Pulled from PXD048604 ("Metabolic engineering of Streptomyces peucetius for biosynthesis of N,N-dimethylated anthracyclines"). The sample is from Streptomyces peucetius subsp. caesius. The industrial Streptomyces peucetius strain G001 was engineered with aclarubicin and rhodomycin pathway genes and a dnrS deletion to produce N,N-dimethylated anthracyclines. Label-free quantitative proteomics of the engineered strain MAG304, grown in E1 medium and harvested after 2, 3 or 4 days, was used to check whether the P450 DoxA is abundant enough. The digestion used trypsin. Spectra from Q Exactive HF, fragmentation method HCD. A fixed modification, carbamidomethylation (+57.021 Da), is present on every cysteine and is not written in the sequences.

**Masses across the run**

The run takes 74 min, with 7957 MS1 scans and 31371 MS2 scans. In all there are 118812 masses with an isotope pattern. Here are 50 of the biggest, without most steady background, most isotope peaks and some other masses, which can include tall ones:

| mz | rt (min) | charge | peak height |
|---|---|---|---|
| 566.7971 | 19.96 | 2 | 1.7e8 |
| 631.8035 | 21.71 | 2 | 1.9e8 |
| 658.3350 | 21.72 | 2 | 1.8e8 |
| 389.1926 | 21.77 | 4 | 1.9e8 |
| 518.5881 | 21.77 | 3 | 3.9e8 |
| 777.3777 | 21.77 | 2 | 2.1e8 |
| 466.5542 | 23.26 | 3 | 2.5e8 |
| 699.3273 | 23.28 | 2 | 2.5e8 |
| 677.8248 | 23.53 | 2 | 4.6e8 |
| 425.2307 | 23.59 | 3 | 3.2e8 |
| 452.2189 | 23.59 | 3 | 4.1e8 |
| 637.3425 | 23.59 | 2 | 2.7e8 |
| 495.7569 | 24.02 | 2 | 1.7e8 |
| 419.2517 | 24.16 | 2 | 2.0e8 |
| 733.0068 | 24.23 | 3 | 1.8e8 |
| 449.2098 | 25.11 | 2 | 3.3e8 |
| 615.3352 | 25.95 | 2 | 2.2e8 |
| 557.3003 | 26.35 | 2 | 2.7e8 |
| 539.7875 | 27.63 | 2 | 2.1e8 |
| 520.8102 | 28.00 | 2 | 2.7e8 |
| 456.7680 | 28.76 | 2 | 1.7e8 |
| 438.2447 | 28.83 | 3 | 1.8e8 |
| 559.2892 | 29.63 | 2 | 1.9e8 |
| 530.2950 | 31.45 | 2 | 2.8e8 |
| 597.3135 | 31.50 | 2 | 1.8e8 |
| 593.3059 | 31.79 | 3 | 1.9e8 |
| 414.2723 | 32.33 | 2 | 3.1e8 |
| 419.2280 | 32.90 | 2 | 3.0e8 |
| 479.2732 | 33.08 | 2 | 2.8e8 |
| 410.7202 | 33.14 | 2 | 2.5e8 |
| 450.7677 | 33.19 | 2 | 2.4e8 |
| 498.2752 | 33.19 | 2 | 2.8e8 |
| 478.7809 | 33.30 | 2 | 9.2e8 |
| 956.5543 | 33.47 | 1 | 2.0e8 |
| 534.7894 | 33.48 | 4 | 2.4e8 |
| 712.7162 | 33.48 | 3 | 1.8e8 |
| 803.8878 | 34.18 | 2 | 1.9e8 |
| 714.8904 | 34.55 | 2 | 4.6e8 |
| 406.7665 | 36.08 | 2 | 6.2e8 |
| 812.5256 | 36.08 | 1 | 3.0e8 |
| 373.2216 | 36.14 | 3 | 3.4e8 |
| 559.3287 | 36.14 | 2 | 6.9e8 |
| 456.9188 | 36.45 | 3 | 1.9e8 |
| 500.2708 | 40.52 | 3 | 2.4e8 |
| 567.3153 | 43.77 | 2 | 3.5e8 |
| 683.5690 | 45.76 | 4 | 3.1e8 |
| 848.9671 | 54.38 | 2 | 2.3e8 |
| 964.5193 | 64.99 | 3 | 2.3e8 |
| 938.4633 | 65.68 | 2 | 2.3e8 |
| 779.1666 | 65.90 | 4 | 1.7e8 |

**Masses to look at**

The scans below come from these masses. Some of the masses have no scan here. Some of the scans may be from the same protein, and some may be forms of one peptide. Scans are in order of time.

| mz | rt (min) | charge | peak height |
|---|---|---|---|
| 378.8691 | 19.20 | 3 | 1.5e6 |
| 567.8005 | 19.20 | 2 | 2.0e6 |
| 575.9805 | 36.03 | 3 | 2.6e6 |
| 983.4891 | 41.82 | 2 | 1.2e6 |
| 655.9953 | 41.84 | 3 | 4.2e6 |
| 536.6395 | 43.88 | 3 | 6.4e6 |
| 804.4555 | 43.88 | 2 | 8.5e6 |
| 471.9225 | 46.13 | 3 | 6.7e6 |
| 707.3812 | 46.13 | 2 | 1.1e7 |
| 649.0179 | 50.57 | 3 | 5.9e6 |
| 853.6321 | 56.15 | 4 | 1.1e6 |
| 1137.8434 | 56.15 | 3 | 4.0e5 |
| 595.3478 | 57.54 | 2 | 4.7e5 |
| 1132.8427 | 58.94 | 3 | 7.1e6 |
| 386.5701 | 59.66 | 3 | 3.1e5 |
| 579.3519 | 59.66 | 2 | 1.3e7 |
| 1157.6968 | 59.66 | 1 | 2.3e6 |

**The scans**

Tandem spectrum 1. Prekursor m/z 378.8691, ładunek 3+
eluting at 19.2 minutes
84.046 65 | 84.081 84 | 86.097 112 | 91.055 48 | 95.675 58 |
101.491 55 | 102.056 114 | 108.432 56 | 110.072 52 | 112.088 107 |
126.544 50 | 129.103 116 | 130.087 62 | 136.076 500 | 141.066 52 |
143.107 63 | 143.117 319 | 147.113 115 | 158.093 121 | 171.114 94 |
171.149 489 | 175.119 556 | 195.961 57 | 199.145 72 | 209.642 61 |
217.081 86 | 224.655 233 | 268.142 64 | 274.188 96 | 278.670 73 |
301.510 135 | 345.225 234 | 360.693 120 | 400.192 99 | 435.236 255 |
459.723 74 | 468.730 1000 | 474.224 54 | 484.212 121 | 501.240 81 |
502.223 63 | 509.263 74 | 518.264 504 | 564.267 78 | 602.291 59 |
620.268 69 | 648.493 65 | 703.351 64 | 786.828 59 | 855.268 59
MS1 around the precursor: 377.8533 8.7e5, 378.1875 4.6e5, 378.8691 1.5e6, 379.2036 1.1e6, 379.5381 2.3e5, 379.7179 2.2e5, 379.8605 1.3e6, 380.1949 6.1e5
Fragment annotation: 175.12: y1 +R, 435.24: y3 +PY, 360.69: y5^2 +RE, 468.73: y7^2 +SE, 518.26: y8^2 +V, 199.15: b2 +VV, 158.09: y1-NH3, 703.35: y5-NH3, 459.72: y7-H2O^2, 509.26: y8-H2O^2, 171.15: a2, 217.08: int. SE, 502.22: int. SERE, 84.05: imm E-H2O, 102.06: imm E, 112.09: imm R-NH3, 136.08: imm Y
Candidates:
1. VVSEREPYR, confident

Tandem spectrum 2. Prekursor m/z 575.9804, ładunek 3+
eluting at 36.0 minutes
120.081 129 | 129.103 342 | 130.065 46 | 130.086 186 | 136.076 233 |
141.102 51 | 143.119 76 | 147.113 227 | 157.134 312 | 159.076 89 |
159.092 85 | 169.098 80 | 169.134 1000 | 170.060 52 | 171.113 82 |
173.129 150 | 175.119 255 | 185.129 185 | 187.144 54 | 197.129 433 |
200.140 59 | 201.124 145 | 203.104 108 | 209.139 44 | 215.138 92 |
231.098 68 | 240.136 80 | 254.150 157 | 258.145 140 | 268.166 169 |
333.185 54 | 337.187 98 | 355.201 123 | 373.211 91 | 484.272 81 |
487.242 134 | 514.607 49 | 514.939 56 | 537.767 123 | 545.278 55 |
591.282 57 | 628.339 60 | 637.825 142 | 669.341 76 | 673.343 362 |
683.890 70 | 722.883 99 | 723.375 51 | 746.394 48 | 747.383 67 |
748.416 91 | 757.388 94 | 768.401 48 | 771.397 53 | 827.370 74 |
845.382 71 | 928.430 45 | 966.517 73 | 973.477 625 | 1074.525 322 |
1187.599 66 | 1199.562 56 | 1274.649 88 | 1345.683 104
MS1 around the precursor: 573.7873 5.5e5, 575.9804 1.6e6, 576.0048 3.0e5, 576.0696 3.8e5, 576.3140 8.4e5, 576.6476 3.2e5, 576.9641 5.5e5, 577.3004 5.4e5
Fragment annotation: 147.11: y1 +K, 591.28: y5, 747.38: y6 +R, 973.48: y8 +PE, 487.24: y8^2, 1074.53: y9 +T, 537.77: y9^2, 1187.60: y10 +I, 1274.65: y11 +S, 637.83: y11^2, 1345.68: y12 +A, 673.34: y12^2, 722.88: y13^2 +V, 771.40: y14^2 +P, 514.61: y14^3, 185.13: b2 +IA, 129.10: y1-H2O, 130.09: y1-NH3, 258.15: y2-H2O, 157.13: a2, 268.17: int. APV, 373.21: int. ASIT, 514.94: y14^3+i
Candidates:
1. IAPVASITPERPSMEK, confident

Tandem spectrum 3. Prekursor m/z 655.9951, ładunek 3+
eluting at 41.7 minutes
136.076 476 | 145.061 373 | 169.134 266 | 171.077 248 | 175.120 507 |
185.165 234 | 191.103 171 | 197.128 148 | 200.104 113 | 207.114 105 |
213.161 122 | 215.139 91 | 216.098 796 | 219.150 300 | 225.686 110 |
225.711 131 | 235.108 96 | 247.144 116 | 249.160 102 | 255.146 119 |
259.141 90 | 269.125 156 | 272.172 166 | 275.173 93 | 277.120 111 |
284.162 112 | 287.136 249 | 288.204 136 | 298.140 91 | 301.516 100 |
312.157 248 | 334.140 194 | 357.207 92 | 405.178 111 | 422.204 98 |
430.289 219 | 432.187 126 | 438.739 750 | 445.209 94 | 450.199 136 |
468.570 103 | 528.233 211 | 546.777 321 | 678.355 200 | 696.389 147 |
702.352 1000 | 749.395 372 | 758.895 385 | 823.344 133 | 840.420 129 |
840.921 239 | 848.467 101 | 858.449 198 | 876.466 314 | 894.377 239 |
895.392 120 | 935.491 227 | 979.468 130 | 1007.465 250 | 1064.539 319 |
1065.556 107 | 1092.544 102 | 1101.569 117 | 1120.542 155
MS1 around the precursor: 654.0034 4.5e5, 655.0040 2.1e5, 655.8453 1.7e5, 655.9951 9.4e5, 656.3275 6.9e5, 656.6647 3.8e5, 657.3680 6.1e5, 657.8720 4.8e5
Fragment annotation: 175.12: y1 +R, 430.29: y3 +RV, 357.21: y6^2 +PAD, 876.47: y7 +Y, 438.74: y7^2, 1092.54: y9 +TD, 546.78: y9^2, 702.35: y12^2 +PVD, 758.90: y13^2 +L, 840.42: y14^2 +Y, 145.06: b2 +SG, 216.10: b3 +A, 287.14: b4 +A, 450.20: b5 +Y, 269.13: b4-H2O, 432.19: b5-H2O, 259.14: a4, 422.20: a5, 169.13: int. PV-CO, 197.13: int. PV, 200.10: int. GAA, 207.11: int. AY-CO, 235.11: int. AY, 312.16: int. PVD, 528.23: int. PVDTD, 136.08: imm Y, 840.92: y14^2+i
Candidates:
1. SGAAYLPVDTDYPADRVR, confident
Looks chimeric with: VFESVASYGVPR [z=2] - 247.14: b2, 272.17: y2, 678.36: y6, 749.40: y7, 848.47: y8, 935.49: y9, 1064.54: y10

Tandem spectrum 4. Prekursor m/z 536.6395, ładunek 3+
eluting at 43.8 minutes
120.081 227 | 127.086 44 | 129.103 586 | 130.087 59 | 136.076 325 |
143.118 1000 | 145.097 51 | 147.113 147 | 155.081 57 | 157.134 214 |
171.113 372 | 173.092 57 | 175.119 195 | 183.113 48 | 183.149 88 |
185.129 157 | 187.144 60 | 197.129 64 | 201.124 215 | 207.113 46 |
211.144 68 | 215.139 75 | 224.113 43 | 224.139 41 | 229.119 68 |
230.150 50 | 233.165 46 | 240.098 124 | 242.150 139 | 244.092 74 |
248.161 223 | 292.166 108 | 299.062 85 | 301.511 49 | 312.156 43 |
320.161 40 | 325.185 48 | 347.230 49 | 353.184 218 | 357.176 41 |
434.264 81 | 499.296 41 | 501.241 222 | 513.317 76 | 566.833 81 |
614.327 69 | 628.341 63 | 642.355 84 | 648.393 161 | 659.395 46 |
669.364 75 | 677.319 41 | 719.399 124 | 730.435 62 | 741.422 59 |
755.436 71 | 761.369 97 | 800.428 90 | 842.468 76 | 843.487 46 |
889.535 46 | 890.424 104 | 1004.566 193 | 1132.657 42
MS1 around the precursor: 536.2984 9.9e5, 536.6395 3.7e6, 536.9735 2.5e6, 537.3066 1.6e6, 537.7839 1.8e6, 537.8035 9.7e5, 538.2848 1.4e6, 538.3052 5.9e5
Fragment annotation: 147.11: y1 +K, 248.16: y2 +T, 347.23: y3 +V, 434.26: y4 +S, 648.39: y6 +LT, 889.54: y8 +QI, 1004.57: y9 +D, 1132.66: y10 +K, 566.83: y10^2, 719.40: y13^2 +AAY, 171.11: b2 +GL, 242.15: b3 +A, 129.10: y1-H2O, 130.09: y1-NH3, 230.15: y2-H2O, 224.14: b3-H2O, 143.12: a2, 157.13: int. LA-CO, 183.11: int. VT-H2O, 185.13: int. LA, 187.14: int. LT-CO, 197.13: int. LT-H2O, 201.12: int. VT, 215.14: int. LT, 244.09: int. DQ, 292.17: int. YK, 357.18: int. DQI, 136.08: imm Y
Candidates:
1. GLAAYKDQILTSVTK, confident
Looks chimeric with: DLTLENPIR [z=2] - 175.12: y1, 229.12: b2, 499.30: y4, 628.34: y5, 741.42: y6, 842.47: y7

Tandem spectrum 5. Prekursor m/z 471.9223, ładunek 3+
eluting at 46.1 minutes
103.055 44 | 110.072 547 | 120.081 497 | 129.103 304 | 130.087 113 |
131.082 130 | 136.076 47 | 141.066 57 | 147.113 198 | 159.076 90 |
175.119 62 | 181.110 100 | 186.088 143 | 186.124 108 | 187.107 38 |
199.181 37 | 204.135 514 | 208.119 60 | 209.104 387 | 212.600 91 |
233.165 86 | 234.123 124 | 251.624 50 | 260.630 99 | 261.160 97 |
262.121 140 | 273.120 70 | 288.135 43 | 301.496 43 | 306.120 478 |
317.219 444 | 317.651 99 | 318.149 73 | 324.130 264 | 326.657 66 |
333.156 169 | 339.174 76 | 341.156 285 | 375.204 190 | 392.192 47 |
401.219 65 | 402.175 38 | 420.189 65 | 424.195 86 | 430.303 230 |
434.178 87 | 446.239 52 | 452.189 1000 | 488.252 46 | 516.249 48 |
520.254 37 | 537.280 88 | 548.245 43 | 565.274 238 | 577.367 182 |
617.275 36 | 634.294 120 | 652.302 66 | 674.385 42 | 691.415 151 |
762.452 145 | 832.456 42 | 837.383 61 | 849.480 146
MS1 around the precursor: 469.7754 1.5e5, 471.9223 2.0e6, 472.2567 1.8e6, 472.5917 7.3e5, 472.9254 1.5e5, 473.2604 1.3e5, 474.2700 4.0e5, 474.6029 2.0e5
Fragment annotation: 147.11: y1 +K, 204.14: y2 +G, 317.22: y3 +L, 430.30: y4 +L, 577.37: y5 +F, 691.42: y6 +N, 762.45: y7 +A, 849.48: y8 +S, 209.10: b2 +HA, 324.13: b3 +D, 452.19: b4 +Q, 565.27: b5 +L, 652.30: b6 +S, 326.66: b6^2, 837.38: b8 +AN, 129.10: y1-H2O, 130.09: y1-NH3, 186.12: y2-H2O, 187.11: y2-NH3, 674.39: y6-NH3, 832.46: y8-NH3, 306.12: b3-H2O, 434.18: b4-H2O, 548.25: b5-NH3, 634.29: b6-H2O, 317.65: b6-H2O^2, 181.11: a2, 424.20: a4, 537.28: a5, 131.08: int. SA-CO, 141.07: int. SA-H2O, 159.08: int. SA, 186.09: int. AN, 233.17: int. FL-CO, 234.12: int. NF-CO, 261.16: int. FL, 262.12: int. NF, 273.12: int. SAN, 333.16: int. ANF, 375.20: int. NFL, 420.19: int. SANF, 446.24: int. ANFL, 110.07: imm H, 120.08: imm F
Candidates:
1. HADQLSANFLLGK, confident

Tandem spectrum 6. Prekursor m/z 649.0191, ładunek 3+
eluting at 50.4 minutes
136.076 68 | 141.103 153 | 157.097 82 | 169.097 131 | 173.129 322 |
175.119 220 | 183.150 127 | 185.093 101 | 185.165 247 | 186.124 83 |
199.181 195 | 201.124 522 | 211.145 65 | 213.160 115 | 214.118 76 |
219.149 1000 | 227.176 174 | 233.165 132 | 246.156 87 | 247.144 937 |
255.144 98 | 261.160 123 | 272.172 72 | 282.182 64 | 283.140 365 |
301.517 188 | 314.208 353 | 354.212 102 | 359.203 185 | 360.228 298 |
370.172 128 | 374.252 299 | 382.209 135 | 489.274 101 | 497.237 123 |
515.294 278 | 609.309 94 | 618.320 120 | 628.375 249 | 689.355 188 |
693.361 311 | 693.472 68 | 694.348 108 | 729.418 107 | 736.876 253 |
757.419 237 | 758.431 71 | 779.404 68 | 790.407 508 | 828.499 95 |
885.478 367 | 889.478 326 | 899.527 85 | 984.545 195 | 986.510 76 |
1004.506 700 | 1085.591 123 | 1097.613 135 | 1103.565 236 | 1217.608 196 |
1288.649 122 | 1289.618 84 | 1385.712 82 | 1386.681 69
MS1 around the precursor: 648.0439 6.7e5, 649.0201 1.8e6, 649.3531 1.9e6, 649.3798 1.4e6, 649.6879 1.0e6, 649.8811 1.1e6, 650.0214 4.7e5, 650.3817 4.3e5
Fragment annotation: 175.12: y1 +R, 246.16: y2 +A, 374.25: y3 +K, 489.27: y4 +D, 618.32: y5 +E, 689.36: y6 +A, 790.41: y7 +T, 889.48: y8 +V, 1004.51: y9 +D, 1103.57: y10 +V, 1217.61: y11 +N, 609.31: y11^2, 1288.65: y12 +A, 1385.71: y13 +P, 693.36: y13^2, 736.88: y14^2 +S, 247.14: b2 +VF, 360.23: b3 +L, 219.15: a2, 141.10: int. PA-CO, 157.10: int. SP-CO, 169.10: int. PA, 185.09: int. SP, 186.12: int. NV-CO, 199.18: int. LL-CO, 214.12: int. NV, 227.18: int. LL, 233.17: int. FL-CO, 261.16: int. FL, 283.14: int. PAN, 370.17: int. SPAN, 382.21: int. PANV, 497.24: int. PANVD
Candidates:
1. VFLLSPANVDVTAEDKAR, confident
Looks chimeric with: SLLVQELGVSPR [z=2] - 201.12: b2, 272.17: y2, 314.21: b3, 359.20: y3, 515.29: y5, 628.38: y6, 757.42: y7, 885.48: y8, 984.55: y9

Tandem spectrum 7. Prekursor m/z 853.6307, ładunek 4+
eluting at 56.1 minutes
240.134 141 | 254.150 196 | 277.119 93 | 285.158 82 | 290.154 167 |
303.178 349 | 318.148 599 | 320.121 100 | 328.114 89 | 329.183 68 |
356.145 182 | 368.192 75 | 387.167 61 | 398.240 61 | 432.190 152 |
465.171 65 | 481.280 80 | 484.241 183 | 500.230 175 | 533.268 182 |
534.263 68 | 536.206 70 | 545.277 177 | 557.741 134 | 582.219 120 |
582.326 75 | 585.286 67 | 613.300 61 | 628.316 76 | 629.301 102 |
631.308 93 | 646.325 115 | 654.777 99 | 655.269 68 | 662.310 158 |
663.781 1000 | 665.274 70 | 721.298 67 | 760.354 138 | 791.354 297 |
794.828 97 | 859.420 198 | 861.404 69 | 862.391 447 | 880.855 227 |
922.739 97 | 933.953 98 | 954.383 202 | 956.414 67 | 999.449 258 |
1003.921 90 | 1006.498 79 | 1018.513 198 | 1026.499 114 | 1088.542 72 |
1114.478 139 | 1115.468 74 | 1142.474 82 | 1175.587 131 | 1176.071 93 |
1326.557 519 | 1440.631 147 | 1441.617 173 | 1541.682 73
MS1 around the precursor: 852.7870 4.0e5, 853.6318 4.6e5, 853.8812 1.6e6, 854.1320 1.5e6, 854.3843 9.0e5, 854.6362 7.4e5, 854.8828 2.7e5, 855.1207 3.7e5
Fragment annotation: 303.18: y2 +QR, 533.27: y4 +TE, 662.31: y5 +E, 791.35: y6 +E, 862.39: y7 +A, 999.45: y8 +H, 500.23: y8^2, 1114.48: y9 +D, 557.74: y9^2, 1326.56: y11 +PD, 663.78: y11^2, 721.30: y12^2 +D, 794.83: y13^2 +F, 880.86: y15^2 +GD, 954.38: y16^2 +F, 1003.92: y17^2 +V, 922.74: y23^3, 956.41: y24^3 +T, 318.15: b3 +M[Oxidation]GI, 432.19: b4 +N, 545.28: b5 +L, 646.33: b6 +T, 654.78: y11-H2O^2, 655.27: y11-NH3^2, 254.15: b3-CH4SO, 368.19: b4-CH4SO, 481.28: b5-CH4SO, 582.33: b6-CH4SO, 628.32: b6-H2O, 629.30: b6-NH3, 290.15: a3, 277.12: int. FE, 285.16: int. GIN, 328.11: int. DPD, 329.18: int. NLT, 356.15: int. PEE, 398.24: int. GINL, 465.17: int. PDDH, 484.24: int. PEEK, 631.31: int. PEEKF, 760.35: int. PEEKFE
Candidates:
1. M[Oxidation]GINLTPEEKFEVFGDFDPDDHAEETEQR, confident

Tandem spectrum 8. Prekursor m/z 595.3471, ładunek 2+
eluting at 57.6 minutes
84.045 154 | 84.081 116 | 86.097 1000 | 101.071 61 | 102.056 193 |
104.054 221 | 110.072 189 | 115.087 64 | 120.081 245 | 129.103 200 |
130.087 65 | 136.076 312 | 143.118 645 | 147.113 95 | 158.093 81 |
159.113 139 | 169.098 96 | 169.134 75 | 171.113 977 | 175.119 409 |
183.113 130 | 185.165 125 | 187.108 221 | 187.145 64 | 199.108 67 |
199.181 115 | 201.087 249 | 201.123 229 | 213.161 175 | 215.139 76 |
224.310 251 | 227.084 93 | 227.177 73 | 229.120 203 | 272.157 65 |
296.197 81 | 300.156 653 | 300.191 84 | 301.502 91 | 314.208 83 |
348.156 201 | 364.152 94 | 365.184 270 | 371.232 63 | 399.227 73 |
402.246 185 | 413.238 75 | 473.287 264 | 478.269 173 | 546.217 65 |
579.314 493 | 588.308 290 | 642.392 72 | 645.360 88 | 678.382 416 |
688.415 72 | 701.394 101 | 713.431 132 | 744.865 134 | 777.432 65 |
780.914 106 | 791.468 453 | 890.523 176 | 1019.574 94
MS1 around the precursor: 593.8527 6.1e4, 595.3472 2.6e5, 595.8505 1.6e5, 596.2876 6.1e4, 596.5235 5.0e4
Fragment annotation: 147.11: y1 +K, 365.18: y2 +W[Dioxidation], 478.27: y3 +L, 579.31: y4 +T, 678.38: y5 +V, 791.47: y6 +L, 890.52: y7 +V, 1019.57: y8 +E, 171.11: b2 +VA, 300.16: b3 +E, 399.23: b4 +V, 129.10: y1-H2O, 130.09: y1-NH3, 348.16: y2-NH3, 143.12: a2, 272.16: a3, 371.23: a4, 183.11: int. VT-H2O, 185.17: int. VL-CO, 187.15: int. TL-CO, 201.09: int. AE, 201.12: int. VT, 213.16: int. VL, 215.14: int. TL, 229.12: int. EV, 296.20: int. LVT-H2O, 314.21: int. LVT, 413.24: int. AEVL, 84.05: imm E-H2O, 84.08: imm K-NH3, 86.10: imm L/I, 102.06: imm E
Candidates:
1. VAEVLVTLW[Dioxidation]K, probable

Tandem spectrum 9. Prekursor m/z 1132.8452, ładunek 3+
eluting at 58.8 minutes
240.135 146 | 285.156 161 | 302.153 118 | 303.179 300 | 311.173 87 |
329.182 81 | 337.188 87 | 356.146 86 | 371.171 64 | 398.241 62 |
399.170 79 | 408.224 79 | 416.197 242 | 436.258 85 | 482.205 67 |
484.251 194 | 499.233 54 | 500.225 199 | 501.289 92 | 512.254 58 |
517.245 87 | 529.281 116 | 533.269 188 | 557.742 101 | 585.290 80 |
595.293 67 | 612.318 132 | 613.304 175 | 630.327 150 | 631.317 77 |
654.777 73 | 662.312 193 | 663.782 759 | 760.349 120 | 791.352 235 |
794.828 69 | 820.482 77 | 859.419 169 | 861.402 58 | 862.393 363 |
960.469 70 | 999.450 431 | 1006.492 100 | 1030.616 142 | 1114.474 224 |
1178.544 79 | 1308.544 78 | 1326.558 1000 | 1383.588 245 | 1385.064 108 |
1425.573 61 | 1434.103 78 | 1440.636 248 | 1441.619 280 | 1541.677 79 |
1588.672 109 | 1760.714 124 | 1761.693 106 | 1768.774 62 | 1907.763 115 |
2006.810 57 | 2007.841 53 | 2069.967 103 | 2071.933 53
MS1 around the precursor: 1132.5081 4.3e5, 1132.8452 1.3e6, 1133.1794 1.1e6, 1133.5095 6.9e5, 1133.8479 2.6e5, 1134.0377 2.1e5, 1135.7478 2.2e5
Fragment annotation: 303.18: y2 +QR, 533.27: y4 +TE, 662.31: y5 +E, 791.35: y6 +E, 862.39: y7 +A, 999.45: y8 +H, 500.23: y8^2, 1114.47: y9 +D, 557.74: y9^2, 1326.56: y11 +PD, 663.78: y11^2, 1588.67: y13 +FD, 794.83: y13^2, 1760.71: y15 +GD, 1907.76: y16 +F, 2006.81: y17 +V, 1383.59: y23^2, 1434.10: y24^2 +T, 302.15: b3 +MGI, 416.20: b4 +N, 529.28: b5 +L, 630.33: b6 +T, 2069.97: b18, 1308.54: y11-H2O, 654.78: y11-H2O^2, 399.17: b4-NH3, 512.25: b5-NH3, 612.32: b6-H2O, 613.30: b6-NH3, 501.29: a5, 285.16: int. GIN, 311.17: int. NLT-H2O, 329.18: int. NLT, 356.15: int. PEE, 398.24: int. GINL, 760.35: int. PEEKFE
Candidates:
1. MGINLTPEEKFEVFGDFDPDDHAEETEQR picked at isotope +1, confident

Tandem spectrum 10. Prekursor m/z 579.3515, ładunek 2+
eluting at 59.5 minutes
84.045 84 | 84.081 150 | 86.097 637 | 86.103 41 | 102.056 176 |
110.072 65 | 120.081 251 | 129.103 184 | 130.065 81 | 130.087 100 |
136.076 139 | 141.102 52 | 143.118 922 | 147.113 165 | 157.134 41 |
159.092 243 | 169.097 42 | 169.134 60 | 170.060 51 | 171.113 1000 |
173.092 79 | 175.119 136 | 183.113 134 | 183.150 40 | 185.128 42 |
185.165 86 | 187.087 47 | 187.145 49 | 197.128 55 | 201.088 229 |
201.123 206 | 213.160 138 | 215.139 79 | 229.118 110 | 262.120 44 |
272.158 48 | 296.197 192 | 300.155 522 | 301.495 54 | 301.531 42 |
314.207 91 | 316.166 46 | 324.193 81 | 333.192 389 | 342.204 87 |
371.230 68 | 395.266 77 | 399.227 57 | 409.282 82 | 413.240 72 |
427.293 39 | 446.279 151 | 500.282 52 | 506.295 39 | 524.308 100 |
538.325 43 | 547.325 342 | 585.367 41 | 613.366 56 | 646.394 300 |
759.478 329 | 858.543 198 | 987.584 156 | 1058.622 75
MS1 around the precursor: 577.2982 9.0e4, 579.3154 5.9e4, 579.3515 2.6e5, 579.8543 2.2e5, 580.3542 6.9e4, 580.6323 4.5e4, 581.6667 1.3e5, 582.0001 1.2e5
Compared with scan 8, the neutral mass is about 31.99 Da lighter. The peaks in common include that scan's b2, b3, b4 and y1. Moved by the same mass: scan 8's y2 to 333.19, y3 to 446.28, y4 to 547.33, y5 to 646.39, y6 to 759.48.
Fragment annotation: 147.11: y1 +K, 333.19: y2 +W, 446.28: y3 +L, 547.33: y4 +T, 646.39: y5 +V, 759.48: y6 +L, 858.54: y7 +V, 987.58: y8 +E, 1058.62: y9 +A, 171.11: b2 +VA, 300.16: b3 +E, 399.23: b4 +V, 129.10: y1-H2O, 130.09: y1-NH3, 316.17: y2-NH3, 143.12: a2, 272.16: a3, 371.23: a4, 173.09: int. AE-CO, 183.11: int. VT-H2O, 185.17: int. VL-CO, 187.15: int. TL-CO, 197.13: int. TL-H2O, 201.09: int. AE, 201.12: int. VT, 213.16: int. VL, 215.14: int. TL, 229.12: int. EV, 296.20: int. LVT-H2O, 314.21: int. LVT, 324.19: int. EVL-H2O, 342.20: int. EVL, 413.24: int. AEVL, 427.29: int. LVTL, 84.05: imm E-H2O, 84.08: imm K-NH3, 86.10: imm L/I, 102.06: imm E, 159.09: imm W
Candidates:
1. VAEVLVTLWK, confident

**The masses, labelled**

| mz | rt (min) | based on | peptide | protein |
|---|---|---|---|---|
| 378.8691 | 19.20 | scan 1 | VVSEREPYR | sepF |
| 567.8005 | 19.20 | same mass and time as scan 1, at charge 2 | VVSEREPYR | sepF |
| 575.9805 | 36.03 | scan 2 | IAPVASITPERPSMEK | sepF |
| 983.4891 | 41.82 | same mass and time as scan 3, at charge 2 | SGAAYLPVDTDYPADRVR | - |
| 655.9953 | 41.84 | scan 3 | SGAAYLPVDTDYPADRVR | - |
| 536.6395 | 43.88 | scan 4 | GLAAYKDQILTSVTK | - |
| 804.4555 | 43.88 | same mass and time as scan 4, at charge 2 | GLAAYKDQILTSVTK | - |
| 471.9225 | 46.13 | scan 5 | HADQLSANFLLGK | - |
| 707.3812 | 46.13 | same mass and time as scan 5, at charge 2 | HADQLSANFLLGK | - |
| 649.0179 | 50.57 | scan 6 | VFLLSPANVDVTAEDKAR | sepF |
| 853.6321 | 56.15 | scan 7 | M[Oxidation]GINLTPEEKFEVFGDFDPDDHAEETEQR | - |
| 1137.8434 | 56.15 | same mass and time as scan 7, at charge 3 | M[Oxidation]GINLTPEEKFEVFGDFDPDDHAEETEQR | - |
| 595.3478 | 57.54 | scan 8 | VAEVLVTLW[Dioxidation]K | - |
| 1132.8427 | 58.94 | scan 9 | MGINLTPEEKFEVFGDFDPDDHAEETEQR picked at isotope +1 | - |
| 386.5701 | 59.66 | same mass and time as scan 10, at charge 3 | VAEVLVTLWK | - |
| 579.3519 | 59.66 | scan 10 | VAEVLVTLWK | - |
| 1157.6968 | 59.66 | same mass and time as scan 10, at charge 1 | VAEVLVTLWK | - |

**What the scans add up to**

- Scans 1, 2 and 6: 3 peptides of Cell division protein SepF (sepF, A0ABY6I3R4). These scans cover residues 80-95, 104-112 and 174-191 of its 201 residues.